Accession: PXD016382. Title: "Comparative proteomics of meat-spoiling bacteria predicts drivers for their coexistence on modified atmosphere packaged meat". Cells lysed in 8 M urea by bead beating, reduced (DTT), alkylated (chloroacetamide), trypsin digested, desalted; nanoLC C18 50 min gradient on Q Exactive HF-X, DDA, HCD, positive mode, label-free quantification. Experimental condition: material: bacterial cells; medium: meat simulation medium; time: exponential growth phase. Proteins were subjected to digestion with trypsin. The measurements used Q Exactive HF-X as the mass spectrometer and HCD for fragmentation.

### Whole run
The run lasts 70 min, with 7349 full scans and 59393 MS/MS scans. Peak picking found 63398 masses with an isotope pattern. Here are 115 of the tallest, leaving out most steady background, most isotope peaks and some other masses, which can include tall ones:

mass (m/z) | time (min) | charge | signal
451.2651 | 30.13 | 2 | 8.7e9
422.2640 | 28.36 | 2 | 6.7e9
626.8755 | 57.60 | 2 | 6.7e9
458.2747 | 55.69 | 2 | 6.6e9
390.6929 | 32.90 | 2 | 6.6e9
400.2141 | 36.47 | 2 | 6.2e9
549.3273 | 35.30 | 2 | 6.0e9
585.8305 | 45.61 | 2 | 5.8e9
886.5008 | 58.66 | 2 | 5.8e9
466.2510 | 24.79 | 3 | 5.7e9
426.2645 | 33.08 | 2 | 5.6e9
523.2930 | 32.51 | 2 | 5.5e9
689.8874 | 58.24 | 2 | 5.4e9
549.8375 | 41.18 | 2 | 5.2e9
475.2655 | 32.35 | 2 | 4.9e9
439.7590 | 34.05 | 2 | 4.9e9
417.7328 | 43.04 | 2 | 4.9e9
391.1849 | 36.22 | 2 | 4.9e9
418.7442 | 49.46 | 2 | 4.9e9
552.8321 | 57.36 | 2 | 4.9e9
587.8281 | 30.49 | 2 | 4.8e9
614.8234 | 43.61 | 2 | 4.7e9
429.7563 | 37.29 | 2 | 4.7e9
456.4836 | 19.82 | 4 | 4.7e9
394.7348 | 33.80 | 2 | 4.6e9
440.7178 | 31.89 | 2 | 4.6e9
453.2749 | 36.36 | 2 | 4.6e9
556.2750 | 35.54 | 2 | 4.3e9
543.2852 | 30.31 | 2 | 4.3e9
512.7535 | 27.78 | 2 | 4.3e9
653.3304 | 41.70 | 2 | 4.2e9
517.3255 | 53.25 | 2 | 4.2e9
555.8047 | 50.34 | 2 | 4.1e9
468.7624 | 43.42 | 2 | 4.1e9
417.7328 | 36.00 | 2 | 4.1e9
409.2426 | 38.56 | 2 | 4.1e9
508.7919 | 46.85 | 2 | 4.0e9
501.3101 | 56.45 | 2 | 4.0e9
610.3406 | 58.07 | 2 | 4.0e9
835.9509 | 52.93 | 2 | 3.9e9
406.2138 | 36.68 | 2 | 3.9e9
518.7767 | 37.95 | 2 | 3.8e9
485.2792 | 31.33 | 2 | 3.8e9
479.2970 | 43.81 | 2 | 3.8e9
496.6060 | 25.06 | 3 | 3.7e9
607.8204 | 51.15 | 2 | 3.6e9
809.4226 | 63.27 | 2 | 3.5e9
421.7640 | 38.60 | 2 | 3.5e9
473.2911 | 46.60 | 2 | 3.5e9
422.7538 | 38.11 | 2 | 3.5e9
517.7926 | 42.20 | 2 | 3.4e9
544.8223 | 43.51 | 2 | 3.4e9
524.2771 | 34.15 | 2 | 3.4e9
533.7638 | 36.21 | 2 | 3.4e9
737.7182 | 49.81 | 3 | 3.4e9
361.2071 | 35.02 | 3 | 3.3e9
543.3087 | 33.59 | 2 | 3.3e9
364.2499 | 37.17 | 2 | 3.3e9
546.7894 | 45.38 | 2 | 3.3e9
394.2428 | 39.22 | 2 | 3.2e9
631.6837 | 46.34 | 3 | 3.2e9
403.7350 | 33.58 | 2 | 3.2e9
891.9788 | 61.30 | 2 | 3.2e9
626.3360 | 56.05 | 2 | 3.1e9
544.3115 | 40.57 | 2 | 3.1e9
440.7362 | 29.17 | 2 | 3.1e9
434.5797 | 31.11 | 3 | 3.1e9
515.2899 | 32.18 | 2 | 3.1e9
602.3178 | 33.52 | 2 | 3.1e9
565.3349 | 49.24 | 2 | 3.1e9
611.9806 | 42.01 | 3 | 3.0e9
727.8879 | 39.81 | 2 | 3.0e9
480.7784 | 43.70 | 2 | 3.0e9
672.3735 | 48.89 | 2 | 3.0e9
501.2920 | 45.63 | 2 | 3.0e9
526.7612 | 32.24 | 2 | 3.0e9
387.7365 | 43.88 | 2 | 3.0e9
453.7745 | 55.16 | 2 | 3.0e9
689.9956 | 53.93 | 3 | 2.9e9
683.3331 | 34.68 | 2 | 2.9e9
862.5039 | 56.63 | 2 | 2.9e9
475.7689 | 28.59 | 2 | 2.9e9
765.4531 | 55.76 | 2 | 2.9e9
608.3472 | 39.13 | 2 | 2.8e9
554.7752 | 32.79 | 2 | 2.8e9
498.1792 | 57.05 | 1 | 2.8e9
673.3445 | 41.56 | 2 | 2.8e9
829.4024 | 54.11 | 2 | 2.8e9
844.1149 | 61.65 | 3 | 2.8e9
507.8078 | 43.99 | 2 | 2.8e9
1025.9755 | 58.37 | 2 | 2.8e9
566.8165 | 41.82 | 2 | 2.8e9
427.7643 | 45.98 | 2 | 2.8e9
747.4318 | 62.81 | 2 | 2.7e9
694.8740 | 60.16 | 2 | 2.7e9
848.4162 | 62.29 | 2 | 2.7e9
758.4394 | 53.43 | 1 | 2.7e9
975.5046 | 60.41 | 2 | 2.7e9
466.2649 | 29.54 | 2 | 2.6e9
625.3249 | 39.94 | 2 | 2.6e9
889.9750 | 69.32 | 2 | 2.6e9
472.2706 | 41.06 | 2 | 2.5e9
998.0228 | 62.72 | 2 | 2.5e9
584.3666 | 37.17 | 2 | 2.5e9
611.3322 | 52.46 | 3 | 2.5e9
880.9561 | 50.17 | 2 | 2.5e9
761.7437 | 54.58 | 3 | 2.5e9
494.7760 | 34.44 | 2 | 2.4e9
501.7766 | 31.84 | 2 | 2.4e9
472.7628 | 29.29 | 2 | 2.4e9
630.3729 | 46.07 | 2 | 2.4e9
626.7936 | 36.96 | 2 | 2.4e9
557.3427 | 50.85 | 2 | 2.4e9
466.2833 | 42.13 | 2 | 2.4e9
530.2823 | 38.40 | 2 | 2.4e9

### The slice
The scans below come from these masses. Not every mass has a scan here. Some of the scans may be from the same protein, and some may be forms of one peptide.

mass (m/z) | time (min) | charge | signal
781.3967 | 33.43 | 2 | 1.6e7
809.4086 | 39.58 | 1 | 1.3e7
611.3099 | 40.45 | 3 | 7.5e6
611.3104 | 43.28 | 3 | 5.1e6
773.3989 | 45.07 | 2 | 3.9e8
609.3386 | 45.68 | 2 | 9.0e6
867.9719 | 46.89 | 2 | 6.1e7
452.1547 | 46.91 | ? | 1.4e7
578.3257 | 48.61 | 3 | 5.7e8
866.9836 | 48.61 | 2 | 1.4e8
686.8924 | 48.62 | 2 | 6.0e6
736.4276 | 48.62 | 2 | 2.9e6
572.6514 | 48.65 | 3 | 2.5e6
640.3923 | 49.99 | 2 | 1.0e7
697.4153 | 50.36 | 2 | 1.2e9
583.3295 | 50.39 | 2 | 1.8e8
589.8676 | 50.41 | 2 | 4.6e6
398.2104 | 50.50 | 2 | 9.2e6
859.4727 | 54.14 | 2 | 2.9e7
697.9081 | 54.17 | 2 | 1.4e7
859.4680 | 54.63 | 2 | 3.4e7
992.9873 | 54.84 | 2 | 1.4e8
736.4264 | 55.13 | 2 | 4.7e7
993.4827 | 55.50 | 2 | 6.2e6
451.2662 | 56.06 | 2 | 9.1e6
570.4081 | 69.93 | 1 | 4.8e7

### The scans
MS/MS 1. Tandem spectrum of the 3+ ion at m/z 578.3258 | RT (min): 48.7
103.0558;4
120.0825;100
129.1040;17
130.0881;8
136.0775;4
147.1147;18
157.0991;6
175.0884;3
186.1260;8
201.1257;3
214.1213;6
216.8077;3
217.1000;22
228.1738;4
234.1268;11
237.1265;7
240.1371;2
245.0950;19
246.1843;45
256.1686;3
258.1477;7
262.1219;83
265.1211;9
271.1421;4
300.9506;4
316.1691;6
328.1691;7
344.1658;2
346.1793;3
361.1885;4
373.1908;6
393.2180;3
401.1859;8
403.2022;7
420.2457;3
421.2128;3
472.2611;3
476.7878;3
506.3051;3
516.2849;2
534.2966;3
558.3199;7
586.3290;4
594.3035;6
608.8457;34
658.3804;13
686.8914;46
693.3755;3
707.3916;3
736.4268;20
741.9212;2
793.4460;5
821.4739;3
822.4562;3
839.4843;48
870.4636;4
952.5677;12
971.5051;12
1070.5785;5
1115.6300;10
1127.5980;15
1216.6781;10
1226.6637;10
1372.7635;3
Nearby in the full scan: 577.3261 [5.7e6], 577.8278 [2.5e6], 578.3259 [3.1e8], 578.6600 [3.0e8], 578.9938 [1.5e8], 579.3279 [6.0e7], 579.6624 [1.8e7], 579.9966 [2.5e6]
Leading candidate: FNVGVTYLPRPQDVK
Confidence: 99%
Explained peaks: imm(F) at 120.0825 | y1-H2O at 129.1040 | y1-NH3 at 130.0881 | imm(Y) at 136.0775 | y1 at 147.1147 | int VG at 157.0991 | int NV-CO at 186.1260 | int VT at 201.1257 | int NV at 214.1213 | y2-H2O at 228.1738 | a2 at 234.1268 | int TY-CO at 237.1265 | int GVT-H2O at 240.1371 | b2-NH3 at 245.0950 | y2 at 246.1843 | int VGV at 256.1686 | int GVT at 258.1477 | b2 at 262.1219 | int TY at 265.1211 | int NVG at 271.1421 | b3-NH3 at 344.1658 | b3 at 361.1885 | b4-NH3 at 401.1859 | y7++ at 420.2457 | int GVTY at 421.2128 | y8++ at 476.7878 | y9++ at 558.3199 | y5 at 586.3290 | int PRPQD at 594.3035 | y10++ at 608.8457 | y11++ at 658.3804 | y12++ at 686.8914 | int PRPQDV at 693.3755 | y13++ at 736.4268 | y14++ at 793.4460 | y7-H2O at 821.4739 | y7-NH3 at 822.4562 | y7 at 839.4843 | y8 at 952.5677 | y9 at 1115.6300 | y10 at 1216.6781 | b12 at 1372.7635

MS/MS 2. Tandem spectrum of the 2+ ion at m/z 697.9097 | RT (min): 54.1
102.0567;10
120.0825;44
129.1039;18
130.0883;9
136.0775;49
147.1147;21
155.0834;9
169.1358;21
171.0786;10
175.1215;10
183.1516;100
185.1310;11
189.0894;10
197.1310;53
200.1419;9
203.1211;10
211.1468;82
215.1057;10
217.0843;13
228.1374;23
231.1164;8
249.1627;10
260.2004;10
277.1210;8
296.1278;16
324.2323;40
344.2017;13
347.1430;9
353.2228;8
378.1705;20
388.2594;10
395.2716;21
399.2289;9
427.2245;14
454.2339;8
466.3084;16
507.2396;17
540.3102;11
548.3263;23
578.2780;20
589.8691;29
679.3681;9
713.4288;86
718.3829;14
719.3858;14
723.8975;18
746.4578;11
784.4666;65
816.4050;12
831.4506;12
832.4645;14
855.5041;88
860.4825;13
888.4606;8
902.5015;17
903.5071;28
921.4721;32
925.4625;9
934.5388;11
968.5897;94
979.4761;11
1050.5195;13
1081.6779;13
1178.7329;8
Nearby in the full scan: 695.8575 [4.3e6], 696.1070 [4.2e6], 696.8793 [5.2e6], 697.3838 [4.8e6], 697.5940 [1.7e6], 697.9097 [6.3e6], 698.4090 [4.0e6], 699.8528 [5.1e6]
Leading candidate: N(deam)TPILAAPVEQLK
Confidence: 98%
Explained peaks: imm(E) at 102.0567 | y1-H2O at 129.1039 | y1-NH3 at 130.0883 | y1 at 147.1147 | a2 at 189.0894 | b2 at 217.0843 | y2 at 260.2004 | b3-H2O at 296.1278 | int PIL at 324.2323 | int LAAP at 353.2228 | y3 at 388.2594 | int PILA at 395.2716 | a4 at 399.2289 | b4 at 427.2245 | int PVEQ at 454.2339 | int PILAA at 466.3084 | b5 at 540.3102 | y11++ at 589.8691 | y6 at 713.4288 | y7 at 784.4666 | y8 at 855.5041 | y9 at 968.5897 | y10 at 1081.6779 | y11 at 1178.7329

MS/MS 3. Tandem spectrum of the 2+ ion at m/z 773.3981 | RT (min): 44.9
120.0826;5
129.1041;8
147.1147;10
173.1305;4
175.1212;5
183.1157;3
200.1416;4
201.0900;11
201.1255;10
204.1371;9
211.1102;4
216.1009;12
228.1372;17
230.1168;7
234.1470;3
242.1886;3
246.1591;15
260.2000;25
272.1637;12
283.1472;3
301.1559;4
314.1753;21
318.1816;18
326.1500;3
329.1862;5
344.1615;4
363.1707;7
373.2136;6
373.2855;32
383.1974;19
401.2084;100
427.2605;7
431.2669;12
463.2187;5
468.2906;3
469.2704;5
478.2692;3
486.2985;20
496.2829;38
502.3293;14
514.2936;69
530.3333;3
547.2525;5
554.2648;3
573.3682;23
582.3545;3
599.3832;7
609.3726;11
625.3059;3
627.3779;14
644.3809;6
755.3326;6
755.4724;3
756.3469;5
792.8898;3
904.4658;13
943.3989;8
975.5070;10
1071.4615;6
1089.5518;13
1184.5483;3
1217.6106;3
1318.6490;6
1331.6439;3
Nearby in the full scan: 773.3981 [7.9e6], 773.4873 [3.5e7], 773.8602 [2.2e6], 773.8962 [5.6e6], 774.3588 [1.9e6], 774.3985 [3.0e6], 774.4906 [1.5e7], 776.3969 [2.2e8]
Leading candidate: INTQNAMENVINGK
Confidence: 99%
Explained peaks: y1-H2O at 129.1041 | y1 at 147.1147 | a2 at 200.1416 | y2 at 204.1371 | b2-NH3 at 211.1102 | b2 at 228.1372 | y3-NH3 at 301.1559 | y3 at 318.1816 | int NTQ-H2O at 326.1500 | b3 at 329.1862 | int NTQ at 344.1615 | y4 at 431.2669 | y5 at 530.3333 | b5-NH3 at 554.2648 | b6-NH3 at 625.3059 | y6 at 644.3809 | b7-NH3 at 756.3469 | y8 at 904.4658 | y9 at 975.5070 | y10 at 1089.5518 | y11 at 1217.6106 | y12 at 1318.6490

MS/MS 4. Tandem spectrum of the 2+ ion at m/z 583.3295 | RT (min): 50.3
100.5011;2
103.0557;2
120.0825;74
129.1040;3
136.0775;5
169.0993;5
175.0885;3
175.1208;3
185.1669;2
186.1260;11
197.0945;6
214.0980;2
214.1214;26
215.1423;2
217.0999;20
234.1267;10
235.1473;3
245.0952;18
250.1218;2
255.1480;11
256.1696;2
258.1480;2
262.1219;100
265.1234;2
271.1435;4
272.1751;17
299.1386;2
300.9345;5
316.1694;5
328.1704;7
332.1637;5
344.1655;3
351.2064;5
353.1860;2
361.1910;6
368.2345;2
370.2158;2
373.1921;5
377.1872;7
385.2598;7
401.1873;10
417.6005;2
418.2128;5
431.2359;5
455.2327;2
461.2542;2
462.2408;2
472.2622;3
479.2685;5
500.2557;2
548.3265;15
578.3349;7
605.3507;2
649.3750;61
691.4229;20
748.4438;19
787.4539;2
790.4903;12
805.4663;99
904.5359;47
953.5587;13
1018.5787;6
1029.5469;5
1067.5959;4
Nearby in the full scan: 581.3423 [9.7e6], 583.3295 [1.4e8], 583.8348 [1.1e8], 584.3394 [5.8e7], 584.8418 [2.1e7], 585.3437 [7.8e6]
Compared with scan 1, this peptide measures about 567.31 Da lighter. The peaks in common include that scan's b2 and b3. Shifted by that mass: that scan's y7 to 272.1751 (y2 here), y8 to 385.2598 (y3 here), y9 to 548.3265 (y4 here), y10 to 649.3750 (y5 here).
Leading candidate: FNVGVTYLPR
Confidence: 99%
Explained peaks: imm(F) at 120.0825 | imm(Y) at 136.0775 | y1 at 175.1208 | int NV-CO at 186.1260 | int NV at 214.1214 | a2 at 234.1267 | b2-NH3 at 245.0952 | y2-NH3 at 255.1480 | int VGV at 256.1696 | int GVT at 258.1480 | b2 at 262.1219 | int TY at 265.1234 | int NVG at 271.1435 | y2 at 272.1751 | b3-NH3 at 344.1655 | b3 at 361.1910 | y3-NH3 at 368.2345 | int NVGV at 370.2158 | y3 at 385.2598 | b4-NH3 at 401.1873 | b4 at 418.2128 | b5-NH3 at 500.2557 | y4 at 548.3265 | y5 at 649.3750 | y6 at 748.4438 | y7-H2O at 787.4539 | y7 at 805.4663 | y8 at 904.5359 | y9 at 1018.5787

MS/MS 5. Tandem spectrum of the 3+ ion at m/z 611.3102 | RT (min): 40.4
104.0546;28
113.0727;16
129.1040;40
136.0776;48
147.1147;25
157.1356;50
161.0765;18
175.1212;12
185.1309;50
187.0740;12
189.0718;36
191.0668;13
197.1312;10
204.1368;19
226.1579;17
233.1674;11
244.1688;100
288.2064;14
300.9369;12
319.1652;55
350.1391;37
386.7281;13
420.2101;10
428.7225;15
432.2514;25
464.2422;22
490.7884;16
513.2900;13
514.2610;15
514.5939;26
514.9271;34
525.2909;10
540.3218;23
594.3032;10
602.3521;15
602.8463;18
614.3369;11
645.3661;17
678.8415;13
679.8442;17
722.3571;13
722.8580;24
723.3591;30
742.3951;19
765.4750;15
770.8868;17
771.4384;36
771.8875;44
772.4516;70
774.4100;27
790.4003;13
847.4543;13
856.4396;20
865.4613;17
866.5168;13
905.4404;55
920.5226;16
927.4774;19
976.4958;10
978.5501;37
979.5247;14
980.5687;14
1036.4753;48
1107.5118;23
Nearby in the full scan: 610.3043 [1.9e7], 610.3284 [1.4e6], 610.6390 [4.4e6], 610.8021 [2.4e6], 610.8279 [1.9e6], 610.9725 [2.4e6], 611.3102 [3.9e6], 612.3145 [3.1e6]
Leading candidate: ERINTQNAMENVIN(deam)GK
Confidence: 99%
Explained peaks: imm(M) at 104.0546 | y1-H2O at 129.1040 | y1 at 147.1147 | y2 at 204.1368 | y3 at 319.1652 | b7-NH3++ at 420.2101 | b7++ at 428.7225 | y4 at 432.2514 | b8++ at 464.2422 | b4 at 513.2900 | b5 at 614.3369 | y6 at 645.3661 | b6 at 742.3951 | y7 at 774.4100 | b7 at 856.4396 | b8 at 927.4774 | y9 at 976.4958

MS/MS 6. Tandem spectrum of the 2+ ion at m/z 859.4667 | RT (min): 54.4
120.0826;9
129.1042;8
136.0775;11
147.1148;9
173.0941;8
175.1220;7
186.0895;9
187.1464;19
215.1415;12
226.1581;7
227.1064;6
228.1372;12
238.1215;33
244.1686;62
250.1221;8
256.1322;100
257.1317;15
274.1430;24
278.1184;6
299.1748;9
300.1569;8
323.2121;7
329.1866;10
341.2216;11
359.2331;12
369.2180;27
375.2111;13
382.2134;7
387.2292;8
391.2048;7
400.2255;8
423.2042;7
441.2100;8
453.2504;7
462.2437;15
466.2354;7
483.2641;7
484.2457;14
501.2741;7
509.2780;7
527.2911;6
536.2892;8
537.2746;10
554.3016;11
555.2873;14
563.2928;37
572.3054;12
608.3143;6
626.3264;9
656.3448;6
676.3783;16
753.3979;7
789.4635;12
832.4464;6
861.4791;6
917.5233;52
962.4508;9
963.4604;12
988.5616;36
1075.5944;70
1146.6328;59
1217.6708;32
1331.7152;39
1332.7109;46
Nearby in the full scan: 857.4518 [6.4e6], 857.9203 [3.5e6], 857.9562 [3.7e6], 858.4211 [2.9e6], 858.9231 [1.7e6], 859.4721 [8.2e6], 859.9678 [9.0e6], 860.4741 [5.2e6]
Leading candidate: ATTINAASAGALITSMPK
Confidence: 90%
Explained peaks: y1-H2O at 129.1042 | y1 at 147.1148 | b2 at 173.0941 | int NA at 186.0895 | int TI-CO at 187.1464 | int TI at 215.1415 | y2-H2O at 226.1581 | int IN at 228.1372 | y2 at 244.1686 | b3-H2O at 256.1322 | b3 at 274.1430 | int INA at 299.1748 | int TIN at 329.1866 | a4 at 359.2331 | b4-H2O at 369.2180 | y3 at 375.2111 | b4 at 387.2292 | int TINA at 400.2255 | y4 at 462.2437 | b5-H2O at 483.2641 | b5-NH3 at 484.2457 | b5 at 501.2741 | b6-H2O at 554.3016 | b6-NH3 at 555.2873 | y5 at 563.2928 | b6 at 572.3054 | b7-NH3 at 626.3264 | y6 at 676.3783 | y7 at 789.4635 | y9 at 917.5233 | y10 at 988.5616 | y11 at 1075.5944 | y12 at 1146.6328 | y13 at 1217.6708 | y14 at 1331.7152 | y14 isotope at 1332.7109

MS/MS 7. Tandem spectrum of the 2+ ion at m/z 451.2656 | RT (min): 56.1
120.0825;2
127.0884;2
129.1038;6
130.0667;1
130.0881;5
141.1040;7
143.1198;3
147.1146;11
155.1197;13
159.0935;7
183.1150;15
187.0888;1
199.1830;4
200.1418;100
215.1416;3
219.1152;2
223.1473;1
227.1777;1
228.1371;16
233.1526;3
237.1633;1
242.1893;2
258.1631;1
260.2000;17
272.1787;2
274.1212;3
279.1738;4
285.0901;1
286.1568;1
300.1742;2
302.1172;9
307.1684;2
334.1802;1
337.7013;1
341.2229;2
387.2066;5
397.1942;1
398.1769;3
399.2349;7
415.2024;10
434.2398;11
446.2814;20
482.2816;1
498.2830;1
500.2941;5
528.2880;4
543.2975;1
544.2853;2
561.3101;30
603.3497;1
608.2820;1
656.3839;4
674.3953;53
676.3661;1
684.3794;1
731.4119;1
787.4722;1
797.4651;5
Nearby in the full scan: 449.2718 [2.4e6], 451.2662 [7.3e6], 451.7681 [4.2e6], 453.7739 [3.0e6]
Leading candidate: NILN(deam)WLK
Confidence: 99%
Explained peaks: y1-H2O at 129.1038 | y1-NH3 at 130.0881 | y1 at 147.1146 | imm(W) at 159.0935 | int IL-CO at 199.1830 | a2 at 200.1418 | int IL at 227.1777 | b2 at 228.1371 | y2-H2O at 242.1893 | y2 at 260.2000 | int WL-CO at 272.1787 | int N(deam)W-CO at 274.1212 | int WL at 300.1742 | int N(deam)W at 302.1172 | y5++ at 337.7013 | b3 at 341.2229 | int LN(deam)W at 415.2024 | y3 at 446.2814 | int ILN(deam)W at 528.2880 | y4-H2O at 543.2975 | y4-NH3 at 544.2853 | y4 at 561.3101 | y5 at 674.3953

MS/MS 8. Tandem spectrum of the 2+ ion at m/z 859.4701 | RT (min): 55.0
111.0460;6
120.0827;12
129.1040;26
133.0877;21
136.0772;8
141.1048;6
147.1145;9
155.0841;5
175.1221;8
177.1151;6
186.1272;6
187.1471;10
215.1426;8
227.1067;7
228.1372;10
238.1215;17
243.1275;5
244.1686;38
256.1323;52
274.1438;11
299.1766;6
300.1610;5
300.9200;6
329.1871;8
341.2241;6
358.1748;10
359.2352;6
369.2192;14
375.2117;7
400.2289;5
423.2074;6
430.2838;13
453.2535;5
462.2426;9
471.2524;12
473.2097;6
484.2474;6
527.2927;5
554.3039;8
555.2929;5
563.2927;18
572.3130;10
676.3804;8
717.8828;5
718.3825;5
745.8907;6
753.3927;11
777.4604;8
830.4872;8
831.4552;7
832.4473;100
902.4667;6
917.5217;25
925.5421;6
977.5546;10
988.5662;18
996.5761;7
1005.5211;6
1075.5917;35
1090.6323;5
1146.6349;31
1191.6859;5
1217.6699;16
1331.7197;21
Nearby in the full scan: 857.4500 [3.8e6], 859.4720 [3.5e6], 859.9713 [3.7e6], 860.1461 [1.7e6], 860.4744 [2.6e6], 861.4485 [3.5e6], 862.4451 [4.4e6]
Same precursor as scan 6. The peaks in common include that scan's y5, y6, y9, y10, y11, y12, y13 and y14.
Leading candidate: ATTINAASAGALITSMPK
Confidence: 99%
Explained peaks: y1-H2O at 129.1040 | y1 at 147.1145 | b2-H2O at 155.0841 | int TI-CO at 187.1471 | int TI at 215.1426 | int IN at 228.1372 | y2 at 244.1686 | b3-H2O at 256.1323 | b3 at 274.1438 | int INA at 299.1766 | int TIN at 329.1871 | b4-H2O at 369.2192 | y3 at 375.2117 | y4 at 462.2426 | b5-NH3 at 484.2474 | b6-H2O at 554.3039 | b6-NH3 at 555.2929 | y5 at 563.2927 | b6 at 572.3130 | y6 at 676.3804 | y9 at 917.5217 | y10 at 988.5662 | y11 at 1075.5917 | y12 at 1146.6349 | y13 at 1217.6699 | y14 at 1331.7197

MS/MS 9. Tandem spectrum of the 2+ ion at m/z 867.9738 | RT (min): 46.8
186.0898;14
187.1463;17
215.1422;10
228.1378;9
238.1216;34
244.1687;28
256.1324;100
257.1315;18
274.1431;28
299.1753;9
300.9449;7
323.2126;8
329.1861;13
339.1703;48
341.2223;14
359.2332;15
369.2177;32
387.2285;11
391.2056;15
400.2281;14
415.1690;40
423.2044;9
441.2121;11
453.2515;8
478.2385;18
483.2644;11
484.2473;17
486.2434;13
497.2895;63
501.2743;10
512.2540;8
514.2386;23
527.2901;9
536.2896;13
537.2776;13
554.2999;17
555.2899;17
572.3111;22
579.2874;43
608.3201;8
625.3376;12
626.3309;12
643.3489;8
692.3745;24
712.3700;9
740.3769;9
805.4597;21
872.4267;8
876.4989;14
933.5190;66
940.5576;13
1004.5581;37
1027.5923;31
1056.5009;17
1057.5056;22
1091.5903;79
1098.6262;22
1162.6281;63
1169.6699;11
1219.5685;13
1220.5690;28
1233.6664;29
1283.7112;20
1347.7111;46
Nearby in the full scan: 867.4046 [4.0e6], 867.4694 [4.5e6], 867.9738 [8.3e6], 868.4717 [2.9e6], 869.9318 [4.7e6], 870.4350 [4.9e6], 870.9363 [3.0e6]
Leading candidate: ATTINAASAGALITSM(ox)PK as its M+1 isotope
Confidence: 99%
Explained peaks: int NA at 186.0898 | int TI-CO at 187.1463 | int TI at 215.1422 | int IN at 228.1378 | y2 at 244.1687 | b3-H2O at 256.1324 | b3 at 274.1431 | int INA at 299.1753 | int TIN at 329.1861 | a4 at 359.2332 | b4-H2O at 369.2177 | b4 at 387.2285 | y3 at 391.2056 | y4 at 478.2385 | b5-H2O at 483.2644 | b5-NH3 at 484.2473 | b5 at 501.2743 | b6-H2O at 554.2999 | b6-NH3 at 555.2899 | b6 at 572.3111 | y5 at 579.2874 | b7-H2O at 625.3376 | b7 at 643.3489 | y6 at 692.3745 | b8-H2O at 712.3700 | y7 at 805.4597 | y8 at 876.4989 | y9 at 933.5190 | y10-CH4SO at 940.5576 | y10 at 1004.5581 | y11-CH4SO at 1027.5923 | y11 at 1091.5903 | y12-CH4SO at 1098.6262 | y12 at 1162.6281 | y13-CH4SO at 1169.6699 | y13 at 1233.6664 | y14-CH4SO at 1283.7112 | y14 at 1347.7111

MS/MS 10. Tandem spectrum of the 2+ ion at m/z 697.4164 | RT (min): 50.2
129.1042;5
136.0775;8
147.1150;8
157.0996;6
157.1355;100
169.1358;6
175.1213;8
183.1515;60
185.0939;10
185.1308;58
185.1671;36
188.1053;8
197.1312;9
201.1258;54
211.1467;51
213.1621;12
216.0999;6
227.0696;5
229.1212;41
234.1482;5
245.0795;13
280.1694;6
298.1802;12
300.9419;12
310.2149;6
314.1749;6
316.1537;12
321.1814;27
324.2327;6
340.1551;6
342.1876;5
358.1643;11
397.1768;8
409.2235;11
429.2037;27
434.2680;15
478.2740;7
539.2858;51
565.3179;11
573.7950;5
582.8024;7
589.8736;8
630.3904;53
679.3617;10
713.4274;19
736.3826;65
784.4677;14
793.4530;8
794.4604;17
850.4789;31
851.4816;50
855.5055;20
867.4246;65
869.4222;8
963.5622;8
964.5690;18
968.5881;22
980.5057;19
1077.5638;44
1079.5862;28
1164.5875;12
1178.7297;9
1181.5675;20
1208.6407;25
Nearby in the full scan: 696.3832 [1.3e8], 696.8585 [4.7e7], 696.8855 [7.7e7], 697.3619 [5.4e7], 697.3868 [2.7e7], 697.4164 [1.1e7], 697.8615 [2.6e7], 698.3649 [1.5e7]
Compared with scan 2, this peptide measures about 0.99 Da lighter. Recurring here: scan 2's y1, y6, y7, y8, y9, y11 and y11++. Moved by the same mass: scan 2's b2 to 216.0999.
Leading candidate: NTPILAAPVEQLK
Confidence: 90%
Explained peaks: y1-H2O at 129.1042 | y1 at 147.1150 | a2 at 188.1053 | b2 at 216.0999 | y11++ at 589.8736 | y6 at 713.4274 | y7 at 784.4677 | y8 at 855.5055 | y9 at 968.5881 | y11 at 1178.7297
Likely also present: DLSPLMGNGVAYR (2+, m/z 696.86): y1 at 175.1213 | b2 at 229.1212 | b3 at 316.1537 | y3 at 409.2235 | y5 at 565.3179 | y6 at 679.3617 | y7 at 736.3826 | y8 at 867.4246 | y9 at 980.5057 | y10 at 1077.5638

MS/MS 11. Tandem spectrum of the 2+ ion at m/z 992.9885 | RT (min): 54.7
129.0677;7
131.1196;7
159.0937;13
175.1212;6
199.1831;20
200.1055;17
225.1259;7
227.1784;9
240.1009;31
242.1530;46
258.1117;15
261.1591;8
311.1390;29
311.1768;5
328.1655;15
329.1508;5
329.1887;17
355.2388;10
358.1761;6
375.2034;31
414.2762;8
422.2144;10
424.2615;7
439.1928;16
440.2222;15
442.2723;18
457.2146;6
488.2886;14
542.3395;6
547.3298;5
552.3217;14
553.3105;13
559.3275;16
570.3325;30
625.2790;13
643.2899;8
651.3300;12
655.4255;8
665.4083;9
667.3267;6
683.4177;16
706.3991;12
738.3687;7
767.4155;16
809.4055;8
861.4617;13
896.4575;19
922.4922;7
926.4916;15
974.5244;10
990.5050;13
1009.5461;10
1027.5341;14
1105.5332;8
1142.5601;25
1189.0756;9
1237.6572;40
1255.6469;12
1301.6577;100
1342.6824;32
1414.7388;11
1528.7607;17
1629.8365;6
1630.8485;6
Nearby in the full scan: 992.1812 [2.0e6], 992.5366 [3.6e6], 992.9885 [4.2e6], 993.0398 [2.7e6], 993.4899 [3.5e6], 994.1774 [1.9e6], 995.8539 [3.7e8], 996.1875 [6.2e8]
Leading candidate: EQAQWSIDTGYFAINNK
Confidence: 99%
Explained peaks: imm(W) at 159.0937 | b2-H2O at 240.1009 | b2 at 258.1117 | y2 at 261.1591 | b3-H2O at 311.1390 | int QAQ at 328.1655 | b3 at 329.1508 | y3-NH3 at 358.1761 | y3 at 375.2034 | b4 at 457.2146 | y4 at 488.2886 | y5 at 559.3275 | b5-H2O at 625.2790 | b5 at 643.2899 | y6 at 706.3991 | y8 at 926.4916 | y9 at 1027.5341 | y10 at 1142.5601 | y11 at 1255.6469 | y12 at 1342.6824 | y13 at 1528.7607
Likely also present: IQIGSALPVDEPLTM(ox)EVR (2+, m/z 992.54): y1 at 175.1212 | b2 at 242.1530 | b3 at 355.2388 | b6 at 570.3325 | b7 at 683.4177 | y7 at 861.4617 | y8 at 990.5050 | y9 at 1105.5332 | y11 at 1301.6577 | y12 at 1414.7388 | y15 at 1629.8365

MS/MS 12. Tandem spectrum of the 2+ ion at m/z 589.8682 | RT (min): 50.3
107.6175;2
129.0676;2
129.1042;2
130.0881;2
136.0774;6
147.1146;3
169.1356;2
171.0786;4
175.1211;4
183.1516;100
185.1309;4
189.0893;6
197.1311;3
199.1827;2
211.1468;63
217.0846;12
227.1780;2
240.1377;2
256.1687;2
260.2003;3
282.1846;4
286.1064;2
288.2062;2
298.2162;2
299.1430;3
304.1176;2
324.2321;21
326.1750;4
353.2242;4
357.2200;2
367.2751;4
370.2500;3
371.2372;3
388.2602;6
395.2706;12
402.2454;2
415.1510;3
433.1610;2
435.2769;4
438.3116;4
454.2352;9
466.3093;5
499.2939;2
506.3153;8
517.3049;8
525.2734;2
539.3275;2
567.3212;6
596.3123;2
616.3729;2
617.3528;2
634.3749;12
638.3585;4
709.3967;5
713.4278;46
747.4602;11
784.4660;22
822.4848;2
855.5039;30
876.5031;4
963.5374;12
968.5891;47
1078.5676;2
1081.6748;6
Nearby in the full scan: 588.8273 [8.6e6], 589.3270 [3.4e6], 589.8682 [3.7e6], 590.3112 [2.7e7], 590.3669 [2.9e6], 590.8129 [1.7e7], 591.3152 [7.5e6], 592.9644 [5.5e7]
Against scan 10, this peptide measures about 215.10 Da lighter. The peaks in common include that scan's y1, y6, y7, y8 and y9.
Leading candidate: PILAAPVEQLK
Confidence: 99%
Explained peaks: y1-H2O at 129.1042 | y1-NH3 at 130.0881 | y1 at 147.1146 | int PV-CO at 169.1356 | a2 at 183.1516 | int LA at 185.1309 | int PV at 197.1311 | int IL-CO at 199.1827 | b2 at 211.1468 | int IL at 227.1780 | int AAP at 240.1377 | int LAA at 256.1687 | y2 at 260.2003 | int ILA at 298.2162 | b3 at 324.2321 | int PVE at 326.1750 | int LAAP at 353.2242 | y6++ at 357.2200 | a4 at 367.2751 | y3-H2O at 370.2500 | y3-NH3 at 371.2372 | y3 at 388.2602 | b4 at 395.2706 | a5 at 438.3116 | int PVEQ at 454.2352 | b5 at 466.3093 | y4-H2O at 499.2939 | y4 at 517.3049 | int PVEQL at 567.3212 | y5 at 616.3729 | y6 at 713.4278 | y7 at 784.4660 | y8 at 855.5039 | y9 at 968.5891 | y10 at 1081.6748

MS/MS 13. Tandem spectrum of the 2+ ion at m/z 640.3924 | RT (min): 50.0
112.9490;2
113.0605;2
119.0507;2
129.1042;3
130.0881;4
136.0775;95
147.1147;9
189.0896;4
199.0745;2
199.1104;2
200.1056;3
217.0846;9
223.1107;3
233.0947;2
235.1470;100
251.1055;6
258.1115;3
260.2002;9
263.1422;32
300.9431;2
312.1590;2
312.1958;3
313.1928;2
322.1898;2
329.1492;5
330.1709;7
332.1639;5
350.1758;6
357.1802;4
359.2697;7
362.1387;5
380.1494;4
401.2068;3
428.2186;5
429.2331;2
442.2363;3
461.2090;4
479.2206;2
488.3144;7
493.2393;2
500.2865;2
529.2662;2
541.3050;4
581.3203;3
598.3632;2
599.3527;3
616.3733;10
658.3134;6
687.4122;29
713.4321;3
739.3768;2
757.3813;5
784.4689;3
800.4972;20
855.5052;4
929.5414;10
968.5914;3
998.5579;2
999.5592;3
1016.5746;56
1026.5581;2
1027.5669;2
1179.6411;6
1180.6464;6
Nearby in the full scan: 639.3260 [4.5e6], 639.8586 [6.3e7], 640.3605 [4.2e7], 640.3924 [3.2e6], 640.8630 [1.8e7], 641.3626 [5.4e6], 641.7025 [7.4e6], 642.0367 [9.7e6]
Relative to scan 12, the neutral mass is about 101.05 Da heavier. Recurring here: scan 12's y1, y2, y5, y6, y7, y8 and y9. Shifted by that mass: that scan's b2 to 312.1958 (b3 here).
Leading candidate: TPILAAPVEQLK
Confidence: 90%
Explained peaks: y1-H2O at 129.1042 | y1-NH3 at 130.0881 | y1 at 147.1147 | b2 at 199.1104 | y2 at 260.2002 | b3 at 312.1958 | y5-H2O at 598.3632 | y5-NH3 at 599.3527 | y5 at 616.3733 | y6 at 713.4321 | y7 at 784.4689 | y8 at 855.5052 | y9 at 968.5914

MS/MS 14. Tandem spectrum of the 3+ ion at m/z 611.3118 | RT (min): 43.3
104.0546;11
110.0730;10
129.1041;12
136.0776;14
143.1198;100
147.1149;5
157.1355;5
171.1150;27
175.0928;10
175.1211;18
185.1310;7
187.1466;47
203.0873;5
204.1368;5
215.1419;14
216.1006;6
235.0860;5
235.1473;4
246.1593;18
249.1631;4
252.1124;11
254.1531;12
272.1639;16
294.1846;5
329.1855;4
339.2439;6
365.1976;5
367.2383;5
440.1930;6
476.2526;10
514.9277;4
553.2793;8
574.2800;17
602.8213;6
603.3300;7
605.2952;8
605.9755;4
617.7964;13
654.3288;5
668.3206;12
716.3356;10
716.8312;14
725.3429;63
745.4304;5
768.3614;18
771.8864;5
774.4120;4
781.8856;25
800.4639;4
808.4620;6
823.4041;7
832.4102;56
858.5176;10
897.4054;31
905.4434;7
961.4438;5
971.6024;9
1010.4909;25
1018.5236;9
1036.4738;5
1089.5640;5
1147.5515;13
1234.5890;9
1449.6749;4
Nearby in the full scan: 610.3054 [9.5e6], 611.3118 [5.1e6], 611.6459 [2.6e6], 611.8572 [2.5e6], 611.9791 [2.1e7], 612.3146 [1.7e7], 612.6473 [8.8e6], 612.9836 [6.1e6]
Leading candidate: ERINTQNAMENVIN(deam)GK
Confidence: 20%
Not ruled out: ERINTQNAMEN(deam)VINGK 5%
Explained peaks (best match): imm(M) at 104.0546 | y1 at 147.1149 | y2 at 204.1368 | p-H2O+++ at 605.2952 | y7 at 774.4120 | y8 at 905.4434

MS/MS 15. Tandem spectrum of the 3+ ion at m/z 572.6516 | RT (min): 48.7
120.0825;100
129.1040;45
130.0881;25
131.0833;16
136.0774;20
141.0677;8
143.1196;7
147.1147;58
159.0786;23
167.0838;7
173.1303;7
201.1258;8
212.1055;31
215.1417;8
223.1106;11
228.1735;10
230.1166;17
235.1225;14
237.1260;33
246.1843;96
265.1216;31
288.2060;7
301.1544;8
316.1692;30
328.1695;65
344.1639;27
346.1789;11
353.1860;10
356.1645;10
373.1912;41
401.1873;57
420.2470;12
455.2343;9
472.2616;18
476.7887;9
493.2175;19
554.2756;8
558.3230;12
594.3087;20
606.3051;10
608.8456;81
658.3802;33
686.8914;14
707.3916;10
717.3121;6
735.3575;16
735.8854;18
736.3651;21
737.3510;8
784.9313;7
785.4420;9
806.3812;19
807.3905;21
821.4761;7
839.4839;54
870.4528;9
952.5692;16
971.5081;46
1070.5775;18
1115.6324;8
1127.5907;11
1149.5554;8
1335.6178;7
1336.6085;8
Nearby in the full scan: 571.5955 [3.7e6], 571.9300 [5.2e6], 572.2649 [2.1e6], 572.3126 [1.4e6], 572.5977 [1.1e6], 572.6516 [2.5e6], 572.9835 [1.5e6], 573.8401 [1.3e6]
Against scan 1, the neutral mass is about 17.02 Da lighter. The peaks in common include that scan's y7++, y8, y8++, y9, y9++, y10++, y11++ and y12++. Moved by the same mass, divided by the ion's charge: that scan's b3 to 344.1639, y14++ to 784.9313.
Leading candidate: FN(-nh3)VGVTYLPRPQDVK
Confidence: 75%
Explained peaks: imm(F) at 120.0825 | y1-H2O at 129.1040 | y1-NH3 at 130.0881 | imm(Y) at 136.0774 | y1 at 147.1147 | int VT-CO at 173.1303 | int VT at 201.1258 | y2-H2O at 228.1735 | int TY-CO at 237.1260 | y2 at 246.1843 | int TY at 265.1216 | a3 at 316.1692 | b3 at 344.1639 | int N(-nh3)VGV at 353.1860 | a4 at 373.1912 | b4 at 401.1873 | y7++ at 420.2470 | y8++ at 476.7887 | y9++ at 558.3230 | int PRPQD at 594.3087 | y10++ at 608.8456 | y11++ at 658.3802 | y12++ at 686.8914 | b13++ at 735.8854 | y14++ at 784.9313 | y7-H2O at 821.4761 | y7 at 839.4839 | y8 at 952.5692 | y9 at 1115.6324

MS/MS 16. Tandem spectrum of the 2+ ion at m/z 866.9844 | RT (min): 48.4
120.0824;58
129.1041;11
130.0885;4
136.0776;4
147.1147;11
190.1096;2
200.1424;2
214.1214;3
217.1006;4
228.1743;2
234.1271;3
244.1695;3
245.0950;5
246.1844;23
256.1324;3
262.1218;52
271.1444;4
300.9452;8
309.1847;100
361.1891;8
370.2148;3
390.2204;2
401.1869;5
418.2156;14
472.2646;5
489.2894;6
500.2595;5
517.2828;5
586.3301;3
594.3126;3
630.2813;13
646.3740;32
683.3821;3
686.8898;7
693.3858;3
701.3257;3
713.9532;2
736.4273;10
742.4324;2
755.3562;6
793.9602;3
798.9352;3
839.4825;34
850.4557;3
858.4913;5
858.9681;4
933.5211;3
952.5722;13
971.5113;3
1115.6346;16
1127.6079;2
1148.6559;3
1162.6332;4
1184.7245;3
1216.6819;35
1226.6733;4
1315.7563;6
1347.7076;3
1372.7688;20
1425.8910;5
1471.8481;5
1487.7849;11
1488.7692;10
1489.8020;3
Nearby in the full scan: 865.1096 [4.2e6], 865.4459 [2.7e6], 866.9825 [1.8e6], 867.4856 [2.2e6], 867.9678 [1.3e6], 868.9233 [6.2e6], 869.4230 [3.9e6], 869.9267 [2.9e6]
Same neutral mass as scan 1, in a different charge state and at about the same time. Recurring here: scan 1's y2, y5, y7, y8, y9, y10, y12++ and y13++.
Leading candidate: FNVGVTYLPRPQDVK
Confidence: 99%
Explained peaks: imm(F) at 120.0824 | y1-H2O at 129.1041 | y1-NH3 at 130.0885 | imm(Y) at 136.0776 | y1 at 147.1147 | int NV at 214.1214 | y2-H2O at 228.1743 | a2 at 234.1271 | b2-NH3 at 245.0950 | y2 at 246.1844 | b2 at 262.1218 | int NVG at 271.1444 | b3 at 361.1891 | int NVGV at 370.2148 | a4 at 390.2204 | b4-NH3 at 401.1869 | b4 at 418.2156 | a5 at 489.2894 | b5-NH3 at 500.2595 | b5 at 517.2828 | y5 at 586.3301 | y12++ at 686.8898 | y13++ at 736.4273 | y6 at 742.4324 | y7 at 839.4825 | y8 at 952.5722 | y9 at 1115.6346 | y10 at 1216.6819 | b11-H2O at 1226.6733 | y11 at 1315.7563 | y12 at 1372.7688 | y13 at 1471.8481 | b13 at 1487.7849

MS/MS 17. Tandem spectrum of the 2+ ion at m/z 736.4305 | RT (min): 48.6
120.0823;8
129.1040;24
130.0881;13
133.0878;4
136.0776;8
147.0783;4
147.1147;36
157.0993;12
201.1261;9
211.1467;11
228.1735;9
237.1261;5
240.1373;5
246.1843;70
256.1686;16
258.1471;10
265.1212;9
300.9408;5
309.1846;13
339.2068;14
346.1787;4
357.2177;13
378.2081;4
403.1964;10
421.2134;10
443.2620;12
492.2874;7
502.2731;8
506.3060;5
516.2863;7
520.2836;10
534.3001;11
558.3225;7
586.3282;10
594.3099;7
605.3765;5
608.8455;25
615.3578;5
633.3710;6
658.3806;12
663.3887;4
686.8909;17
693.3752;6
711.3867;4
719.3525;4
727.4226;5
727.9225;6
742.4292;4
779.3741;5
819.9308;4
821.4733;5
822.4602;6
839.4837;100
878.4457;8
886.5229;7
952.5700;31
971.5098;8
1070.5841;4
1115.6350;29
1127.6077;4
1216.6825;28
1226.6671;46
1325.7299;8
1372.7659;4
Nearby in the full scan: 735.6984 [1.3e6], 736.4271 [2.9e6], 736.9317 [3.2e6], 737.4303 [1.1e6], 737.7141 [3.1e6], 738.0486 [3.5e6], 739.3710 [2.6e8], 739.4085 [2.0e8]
Compared with scan 16, this peptide measures about 261.11 Da lighter. The two peak together, so the shorter may have broken off the longer in the ion source. Recurring here: that scan's y5, y6, y7, y8, y9, y10, y12 and y12++. Moved by the same mass: that scan's b5 to 256.1686 (b3 here), b13 to 1226.6671 (b11 here).
Leading candidate: VGVTYLPRPQDVK
Confidence: 99%
Explained peaks: a2 at 129.1040 | y1-NH3 at 130.0881 | imm(Y) at 136.0776 | y1 at 147.1147 | b2 at 157.0993 | int VT at 201.1261 | int LP at 211.1467 | a3 at 228.1735 | int TY-CO at 237.1261 | int GVT-H2O at 240.1373 | y2 at 246.1843 | b3 at 256.1686 | int GVT at 258.1471 | int TY at 265.1212 | b4-H2O at 339.2068 | b4 at 357.2177 | int TYL at 378.2081 | int GVTY at 421.2134 | a5 at 492.2874 | b5-H2O at 502.2731 | b5 at 520.2836 | y9++ at 558.3225 | y5 at 586.3282 | int PRPQD at 594.3099 | a6 at 605.3765 | y10++ at 608.8455 | b6-H2O at 615.3578 | b6 at 633.3710 | y11++ at 658.3806 | y12++ at 686.8909 | int PRPQDV at 693.3752 | p-H2O++ at 727.4226 | p-H2O++ isotope at 727.9225 | y6 at 742.4292 | y7-H2O at 821.4733 | y7-NH3 at 822.4602 | y7 at 839.4837 | b8 at 886.5229 | y8 at 952.5700 | y9 at 1115.6350 | y10 at 1216.6825 | b11 at 1226.6671 | b12 at 1325.7299 | y12 at 1372.7659

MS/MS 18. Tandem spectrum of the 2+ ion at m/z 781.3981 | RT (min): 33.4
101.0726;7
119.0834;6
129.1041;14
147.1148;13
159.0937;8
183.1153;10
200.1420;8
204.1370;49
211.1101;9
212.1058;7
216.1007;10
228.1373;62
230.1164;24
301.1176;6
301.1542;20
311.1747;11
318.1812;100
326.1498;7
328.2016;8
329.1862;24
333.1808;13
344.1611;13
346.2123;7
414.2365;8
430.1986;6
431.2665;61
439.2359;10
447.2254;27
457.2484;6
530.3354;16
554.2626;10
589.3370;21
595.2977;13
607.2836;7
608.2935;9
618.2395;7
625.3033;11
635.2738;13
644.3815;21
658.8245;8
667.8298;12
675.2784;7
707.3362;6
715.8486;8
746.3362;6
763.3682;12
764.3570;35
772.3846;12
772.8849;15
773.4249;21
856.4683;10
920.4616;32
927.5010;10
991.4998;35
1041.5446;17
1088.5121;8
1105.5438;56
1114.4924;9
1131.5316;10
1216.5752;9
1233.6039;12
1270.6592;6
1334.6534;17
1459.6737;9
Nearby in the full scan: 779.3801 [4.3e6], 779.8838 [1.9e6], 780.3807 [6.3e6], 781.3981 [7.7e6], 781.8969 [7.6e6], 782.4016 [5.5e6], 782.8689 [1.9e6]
Compared with scan 3, this peptide measures about 16.00 Da heavier. Shared peaks include that scan's b2, b3, y1, y2, y3, y4, y5 and y6. Shifted by that mass: scan 3's y8 to 920.4616, y9 to 991.4998, y10 to 1105.5438, y11 to 1233.6039, y12 to 1334.6534.
Leading candidate: INTQNAM(ox)ENVINGK
Confidence: 99%
Explained peaks: imm(Q) at 101.0726 | y1-H2O at 129.1041 | y1 at 147.1148 | a2 at 200.1420 | y2 at 204.1370 | b2-NH3 at 211.1101 | int TQ-H2O at 212.1058 | int NT at 216.1007 | b2 at 228.1373 | int TQ at 230.1164 | y3-NH3 at 301.1542 | b3-H2O at 311.1747 | y3 at 318.1812 | int NTQ-H2O at 326.1498 | b3 at 329.1862 | int NTQ at 344.1611 | y4-NH3 at 414.2365 | y4 at 431.2665 | b4-H2O at 439.2359 | b4 at 457.2484 | y5 at 530.3354 | b5-NH3 at 554.2626 | b6-NH3 at 625.3033 | y6 at 644.3815 | y12-H2O++ at 658.8245 | y12++ at 667.8298 | y13-H2O++ at 715.8486 | p-H2O++ at 772.3846 | p-NH3++ at 772.8849 | y7 at 773.4249 | y8-CH4SO at 856.4683 | y8 at 920.4616 | y9-CH4SO at 927.5010 | y9 at 991.4998 | y10-CH4SO at 1041.5446 | y10-NH3 at 1088.5121 | y10 at 1105.5438 | b10-NH3 at 1114.4924 | b10 at 1131.5316 | y11-NH3 at 1216.5752 | y11 at 1233.6039 | y12-CH4SO at 1270.6592 | y12 at 1334.6534

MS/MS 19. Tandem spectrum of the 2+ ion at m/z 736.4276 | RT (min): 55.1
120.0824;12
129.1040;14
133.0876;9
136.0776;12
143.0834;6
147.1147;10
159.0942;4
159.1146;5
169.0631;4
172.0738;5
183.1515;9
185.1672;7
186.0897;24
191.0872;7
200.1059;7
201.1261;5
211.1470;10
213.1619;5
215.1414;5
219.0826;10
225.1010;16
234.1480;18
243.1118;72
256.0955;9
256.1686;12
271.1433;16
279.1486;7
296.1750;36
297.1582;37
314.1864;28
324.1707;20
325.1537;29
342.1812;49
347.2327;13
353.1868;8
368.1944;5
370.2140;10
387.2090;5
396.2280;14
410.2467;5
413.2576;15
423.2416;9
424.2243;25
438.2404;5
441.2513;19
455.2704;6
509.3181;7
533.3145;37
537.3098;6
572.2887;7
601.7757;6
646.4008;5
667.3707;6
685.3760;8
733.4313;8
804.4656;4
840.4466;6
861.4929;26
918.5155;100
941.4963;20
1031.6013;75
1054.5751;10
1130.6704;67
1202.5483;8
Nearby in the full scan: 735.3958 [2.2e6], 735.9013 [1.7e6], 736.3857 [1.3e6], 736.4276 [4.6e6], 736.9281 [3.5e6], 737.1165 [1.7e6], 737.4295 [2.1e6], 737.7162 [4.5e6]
Leading candidate: ANGVVIGGASIWLSK
Confidence: 98%
Explained peaks: y1-H2O at 129.1040 | y1 at 147.1147 | imm(W) at 159.0942 | b2-NH3 at 169.0631 | int NG at 172.0738 | int VI-CO at 185.1672 | b2 at 186.0897 | int SI at 201.1261 | int VI at 213.1619 | b3-H2O at 225.1010 | y2 at 234.1480 | b3 at 243.1118 | int GVV at 256.1686 | int NGV at 271.1433 | a4 at 314.1864 | b4-H2O at 324.1707 | b4-NH3 at 325.1537 | b4 at 342.1812 | y3 at 347.2327 | int NGVV at 370.2140 | int SIW at 387.2090 | a5 at 413.2576 | b5-H2O at 423.2416 | b5-NH3 at 424.2243 | b5 at 441.2513 | y4 at 533.3145 | b6-NH3 at 537.3098 | y5 at 646.4008 | y6 at 733.4313 | y7 at 804.4656 | y8 at 861.4929 | y9 at 918.5155 | y10 at 1031.6013 | y11 at 1130.6704

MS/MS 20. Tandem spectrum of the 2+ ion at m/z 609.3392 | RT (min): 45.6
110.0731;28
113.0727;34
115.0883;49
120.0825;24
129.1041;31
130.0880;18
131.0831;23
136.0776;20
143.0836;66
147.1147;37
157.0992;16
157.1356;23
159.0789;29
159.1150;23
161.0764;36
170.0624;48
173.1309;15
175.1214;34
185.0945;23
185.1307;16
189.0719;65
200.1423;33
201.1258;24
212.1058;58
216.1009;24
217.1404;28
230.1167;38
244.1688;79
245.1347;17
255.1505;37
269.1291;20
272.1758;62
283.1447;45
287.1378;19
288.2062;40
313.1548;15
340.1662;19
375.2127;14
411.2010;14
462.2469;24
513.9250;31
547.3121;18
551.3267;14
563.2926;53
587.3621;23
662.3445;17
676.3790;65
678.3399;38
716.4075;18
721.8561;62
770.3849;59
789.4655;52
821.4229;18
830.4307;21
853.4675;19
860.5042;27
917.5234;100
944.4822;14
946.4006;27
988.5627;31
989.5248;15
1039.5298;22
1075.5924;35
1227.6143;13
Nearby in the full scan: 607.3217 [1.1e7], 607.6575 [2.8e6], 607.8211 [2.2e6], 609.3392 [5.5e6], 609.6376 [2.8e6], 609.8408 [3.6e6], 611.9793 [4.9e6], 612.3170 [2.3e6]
Against scan 6, the neutral mass is about 500.25 Da lighter. Recurring here: that scan's y3, y4, y5, y6, y7, y9, y10 and y11.
Leading candidate: AASAGALITSMPK
Confidence: 99%
Explained peaks: a2 at 115.0883 | y1-H2O at 129.1041 | y1-NH3 at 130.0880 | int AS-CO at 131.0831 | b2 at 143.0836 | y1 at 147.1147 | int AL-CO at 157.1356 | int AS at 159.0789 | int AL at 185.1307 | b3-H2O at 212.1058 | int SAG at 216.1009 | b3 at 230.1167 | y2 at 244.1688 | b4-H2O at 283.1447 | int ASAG at 287.1378 | b5-H2O at 340.1662 | y3 at 375.2127 | b6-H2O at 411.2010 | y4 at 462.2469 | y5 at 563.2926 | y6 at 676.3790 | y7 at 789.4655 | y8 at 860.5042 | y9 at 917.5234 | y10 at 988.5627 | y11 at 1075.5924

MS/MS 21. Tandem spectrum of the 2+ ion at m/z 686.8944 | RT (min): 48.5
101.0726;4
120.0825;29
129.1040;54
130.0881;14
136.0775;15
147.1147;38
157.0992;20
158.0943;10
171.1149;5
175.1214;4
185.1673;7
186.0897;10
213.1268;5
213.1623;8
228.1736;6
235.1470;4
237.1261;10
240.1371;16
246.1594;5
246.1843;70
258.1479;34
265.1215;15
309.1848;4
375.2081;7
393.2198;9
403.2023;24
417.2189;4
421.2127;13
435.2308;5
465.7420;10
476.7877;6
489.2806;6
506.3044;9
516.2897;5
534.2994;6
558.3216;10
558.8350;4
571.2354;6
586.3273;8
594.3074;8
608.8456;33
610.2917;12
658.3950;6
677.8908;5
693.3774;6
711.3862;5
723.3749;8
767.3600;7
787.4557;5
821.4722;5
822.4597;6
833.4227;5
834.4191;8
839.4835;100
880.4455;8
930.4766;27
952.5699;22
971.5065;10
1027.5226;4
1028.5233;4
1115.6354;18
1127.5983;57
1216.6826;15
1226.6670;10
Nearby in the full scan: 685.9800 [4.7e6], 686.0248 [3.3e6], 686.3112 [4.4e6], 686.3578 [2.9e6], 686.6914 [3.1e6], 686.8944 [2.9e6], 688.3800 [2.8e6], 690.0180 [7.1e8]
Relative to scan 17, this peptide measures about 99.07 Da lighter. The two peak together, so the shorter may have broken off the longer in the ion source. Shared peaks include that scan's y2, y5, y7, y8, y9, y9++, y10 and y10++. Moved by the same mass: scan 17's b3 to 157.0992 (b2 here), b4 to 258.1479 (b3 here), b5 to 421.2127 (b4 here), b6 to 534.2994 (b5 here), b8 to 787.4557 (b7 here).
Leading candidate: GVTYLPRPQDVK
Confidence: 99%
Explained peaks: imm(Q) at 101.0726 | a2 at 129.1040 | y1-NH3 at 130.0881 | imm(Y) at 136.0775 | y1 at 147.1147 | b2 at 157.0992 | y2-H2O at 228.1736 | int TY-CO at 237.1261 | b3-H2O at 240.1371 | y2 at 246.1843 | b3 at 258.1479 | int TY at 265.1215 | a4 at 393.2198 | b4-H2O at 403.2023 | b4 at 421.2127 | y8++ at 476.7877 | a5 at 506.3044 | b5-H2O at 516.2897 | b5 at 534.2994 | y9++ at 558.3216 | y5 at 586.3273 | int PRPQD at 594.3074 | y10++ at 608.8456 | p-H2O++ at 677.8908 | int PRPQDV at 693.3774 | b7 at 787.4557 | y7-H2O at 821.4722 | y7-NH3 at 822.4597 | y7 at 839.4835 | y8 at 952.5699 | y9 at 1115.6354 | b10 at 1127.5983 | y10 at 1216.6826 | b11 at 1226.6670

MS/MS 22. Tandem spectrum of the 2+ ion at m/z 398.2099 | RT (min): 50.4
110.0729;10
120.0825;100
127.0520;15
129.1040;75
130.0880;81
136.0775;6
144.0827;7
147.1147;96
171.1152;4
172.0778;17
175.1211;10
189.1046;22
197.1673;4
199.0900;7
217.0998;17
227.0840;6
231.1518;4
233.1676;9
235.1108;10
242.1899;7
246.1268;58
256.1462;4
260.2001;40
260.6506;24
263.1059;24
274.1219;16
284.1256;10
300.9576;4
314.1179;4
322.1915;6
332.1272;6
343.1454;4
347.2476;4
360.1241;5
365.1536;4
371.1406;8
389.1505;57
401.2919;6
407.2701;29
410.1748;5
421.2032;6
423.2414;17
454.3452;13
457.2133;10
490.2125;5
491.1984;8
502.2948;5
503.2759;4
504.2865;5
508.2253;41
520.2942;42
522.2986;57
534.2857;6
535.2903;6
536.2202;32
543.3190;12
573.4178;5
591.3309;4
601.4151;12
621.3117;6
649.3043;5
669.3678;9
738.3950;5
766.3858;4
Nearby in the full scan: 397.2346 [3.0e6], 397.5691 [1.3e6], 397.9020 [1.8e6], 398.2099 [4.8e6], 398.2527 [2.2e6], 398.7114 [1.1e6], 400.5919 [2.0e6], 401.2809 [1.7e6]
Leading candidate: GS(-h2o)FDFLK
Confidence: 90%
Explained peaks: imm(F) at 120.0825 | b2 at 127.0520 | y1-H2O at 129.1040 | y1-NH3 at 130.0880 | y1 at 147.1147 | int S(-h2o)F-CO at 189.1046 | int S(-h2o)F-H2O at 199.0900 | int S(-h2o)F at 217.0998 | int FD-CO at 235.1108 | y2-H2O at 242.1899 | a3 at 246.1268 | y2 at 260.2001 | int FD at 263.1059 | b3 at 274.1219 | int S(-h2o)FD-H2O at 314.1179 | int S(-h2o)FD at 332.1272 | b4-H2O at 371.1406 | b4 at 389.1505 | y3 at 407.2701 | int FDF at 410.1748 | y4-H2O at 504.2865 | a5 at 508.2253 | y4 at 522.2986 | b5 at 536.2202 | a6 at 621.3117 | b6 at 649.3043 | y5 at 669.3678 | y6 at 738.3950

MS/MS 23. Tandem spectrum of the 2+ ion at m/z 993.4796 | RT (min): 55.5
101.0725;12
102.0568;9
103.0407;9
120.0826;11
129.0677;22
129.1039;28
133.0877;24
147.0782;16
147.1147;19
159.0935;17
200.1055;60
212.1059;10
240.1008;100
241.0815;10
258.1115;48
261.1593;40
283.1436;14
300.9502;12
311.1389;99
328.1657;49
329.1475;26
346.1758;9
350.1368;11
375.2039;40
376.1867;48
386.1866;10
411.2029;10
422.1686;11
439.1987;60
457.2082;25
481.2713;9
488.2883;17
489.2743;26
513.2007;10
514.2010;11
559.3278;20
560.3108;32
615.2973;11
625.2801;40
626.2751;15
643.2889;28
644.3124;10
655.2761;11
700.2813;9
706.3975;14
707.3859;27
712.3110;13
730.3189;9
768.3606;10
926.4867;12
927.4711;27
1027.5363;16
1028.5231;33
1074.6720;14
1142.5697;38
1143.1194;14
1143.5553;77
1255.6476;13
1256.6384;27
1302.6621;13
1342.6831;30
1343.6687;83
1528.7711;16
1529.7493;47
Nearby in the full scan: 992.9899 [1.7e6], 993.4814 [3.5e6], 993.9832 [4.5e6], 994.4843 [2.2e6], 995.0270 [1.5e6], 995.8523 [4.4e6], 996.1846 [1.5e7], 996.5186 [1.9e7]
Against scan 11, the neutral mass is about 0.98 Da heavier. Shared peaks include scan 11's b2, b3, b4, b5 and y2. Shifted by that mass: scan 11's y3 to 376.1867, y4 to 489.2743, y5 to 560.3108, y6 to 707.3859, y8 to 927.4711.
Leading candidate: EQAQWSIDTGYFAIN(deam)NK
Confidence: 80%
Explained peaks: imm(Q) at 101.0725 | a1 at 102.0568 | imm(F) at 120.0826 | y1-H2O at 129.1039 | y1 at 147.1147 | imm(W) at 159.0935 | int QA at 200.1055 | b2-H2O at 240.1008 | b2-NH3 at 241.0815 | b2 at 258.1115 | y2 at 261.1593 | b3-H2O at 311.1389 | int QAQ at 328.1657 | b3 at 329.1475 | y3 at 376.1867 | int AQW at 386.1866 | b4-H2O at 439.1987 | b4 at 457.2082 | y4 at 489.2743 | y5 at 560.3108 | a5 at 615.2973 | b5-H2O at 625.2801 | b5-NH3 at 626.2751 | b5 at 643.2889 | y6 at 707.3859 | b6-H2O at 712.3110 | b6 at 730.3189 | y8 at 927.4711 | y9 at 1028.5231 | y10 at 1143.5553 | y11 at 1256.6384 | y12 at 1343.6687 | y13 at 1529.7493

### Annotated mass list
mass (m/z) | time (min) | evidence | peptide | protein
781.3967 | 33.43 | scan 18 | INTQNAM(ox)ENVINGK | Glycerol-3-phosphate ABC transporter, periplasmic glycerol-3-phosphate-binding protein (TC 3.A.1.1.3) (A0ABM9V692)
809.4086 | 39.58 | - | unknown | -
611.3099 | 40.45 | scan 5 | ERINTQNAMENVIN(deam)GK | Glycerol-3-phosphate ABC transporter, periplasmic glycerol-3-phosphate-binding protein (TC 3.A.1.1.3) (A0ABM9V692)
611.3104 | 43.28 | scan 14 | ERINTQNAMENVIN(deam)GK (only a guess) | Glycerol-3-phosphate ABC transporter, periplasmic glycerol-3-phosphate-binding protein (TC 3.A.1.1.3) (A0ABM9V692), if the peptide is right
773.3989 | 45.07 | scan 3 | INTQNAMENVINGK | Glycerol-3-phosphate ABC transporter, periplasmic glycerol-3-phosphate-binding protein (TC 3.A.1.1.3) (A0ABM9V692)
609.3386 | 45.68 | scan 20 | AASAGALITSMPK | Glycerol-3-phosphate ABC transporter, periplasmic glycerol-3-phosphate-binding protein (TC 3.A.1.1.3) (A0ABM9V692)
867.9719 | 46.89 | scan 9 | ATTINAASAGALITSM(ox)PK as its M+1 isotope | Glycerol-3-phosphate ABC transporter, periplasmic glycerol-3-phosphate-binding protein (TC 3.A.1.1.3) (A0ABM9V692)
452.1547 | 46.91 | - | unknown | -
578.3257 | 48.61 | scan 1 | FNVGVTYLPRPQDVK | Glycerol-3-phosphate ABC transporter, periplasmic glycerol-3-phosphate-binding protein (TC 3.A.1.1.3) (A0ABM9V692)
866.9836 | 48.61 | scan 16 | FNVGVTYLPRPQDVK | Glycerol-3-phosphate ABC transporter, periplasmic glycerol-3-phosphate-binding protein (TC 3.A.1.1.3) (A0ABM9V692)
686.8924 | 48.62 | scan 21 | GVTYLPRPQDVK | Glycerol-3-phosphate ABC transporter, periplasmic glycerol-3-phosphate-binding protein (TC 3.A.1.1.3) (A0ABM9V692)
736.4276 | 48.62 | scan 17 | VGVTYLPRPQDVK | Glycerol-3-phosphate ABC transporter, periplasmic glycerol-3-phosphate-binding protein (TC 3.A.1.1.3) (A0ABM9V692)
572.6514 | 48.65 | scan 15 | FN(-nh3)VGVTYLPRPQDVK (uncertain) | Glycerol-3-phosphate ABC transporter, periplasmic glycerol-3-phosphate-binding protein (TC 3.A.1.1.3) (A0ABM9V692), if the peptide is right
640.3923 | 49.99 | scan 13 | TPILAAPVEQLK | Glycerol-3-phosphate ABC transporter, periplasmic glycerol-3-phosphate-binding protein (TC 3.A.1.1.3) (A0ABM9V692)
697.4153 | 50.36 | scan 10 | NTPILAAPVEQLK | Glycerol-3-phosphate ABC transporter, periplasmic glycerol-3-phosphate-binding protein (TC 3.A.1.1.3) (A0ABM9V692)
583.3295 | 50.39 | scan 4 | FNVGVTYLPR | Glycerol-3-phosphate ABC transporter, periplasmic glycerol-3-phosphate-binding protein (TC 3.A.1.1.3) (A0ABM9V692)
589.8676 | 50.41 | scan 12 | PILAAPVEQLK | Glycerol-3-phosphate ABC transporter, periplasmic glycerol-3-phosphate-binding protein (TC 3.A.1.1.3) (A0ABM9V692)
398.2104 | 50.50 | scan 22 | GS(-h2o)FDFLK | Glycerol-3-phosphate ABC transporter, periplasmic glycerol-3-phosphate-binding protein (TC 3.A.1.1.3) (A0ABM9V692)
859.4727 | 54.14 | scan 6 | ATTINAASAGALITSMPK | Glycerol-3-phosphate ABC transporter, periplasmic glycerol-3-phosphate-binding protein (TC 3.A.1.1.3) (A0ABM9V692)
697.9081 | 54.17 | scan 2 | N(deam)TPILAAPVEQLK | Glycerol-3-phosphate ABC transporter, periplasmic glycerol-3-phosphate-binding protein (TC 3.A.1.1.3) (A0ABM9V692)
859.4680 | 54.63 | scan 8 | ATTINAASAGALITSMPK | Glycerol-3-phosphate ABC transporter, periplasmic glycerol-3-phosphate-binding protein (TC 3.A.1.1.3) (A0ABM9V692)
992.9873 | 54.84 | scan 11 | EQAQWSIDTGYFAINNK | Glycerol-3-phosphate ABC transporter, periplasmic glycerol-3-phosphate-binding protein (TC 3.A.1.1.3) (A0ABM9V692)
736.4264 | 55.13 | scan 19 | ANGVVIGGASIWLSK | Glycerol-3-phosphate ABC transporter, periplasmic glycerol-3-phosphate-binding protein (TC 3.A.1.1.3) (A0ABM9V692)
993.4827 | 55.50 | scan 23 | EQAQWSIDTGYFAIN(deam)NK (uncertain) | Glycerol-3-phosphate ABC transporter, periplasmic glycerol-3-phosphate-binding protein (TC 3.A.1.1.3) (A0ABM9V692), if the peptide is right
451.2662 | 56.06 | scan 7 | NILN(deam)WLK | Glycerol-3-phosphate ABC transporter, periplasmic glycerol-3-phosphate-binding protein (TC 3.A.1.1.3) (A0ABM9V692)
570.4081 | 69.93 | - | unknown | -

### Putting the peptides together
- Scans 1, 2, 3, 4, 5, 6, 7, 8, 9, 10, 11, 12, 13, 16, 17, 18, 19, 20, 21 and 22: 15 peptides of Glycerol-3-phosphate ABC transporter, periplasmic glycerol-3-phosphate-binding protein (TC 3.A.1.1.3) (C122C_0020, A0ABM9V692). These scans cover residues 235-241, 290-319, 328-334, 341-357 and 370-416 of its 442 residues. Scans 14, 15 and 23 may belong here too.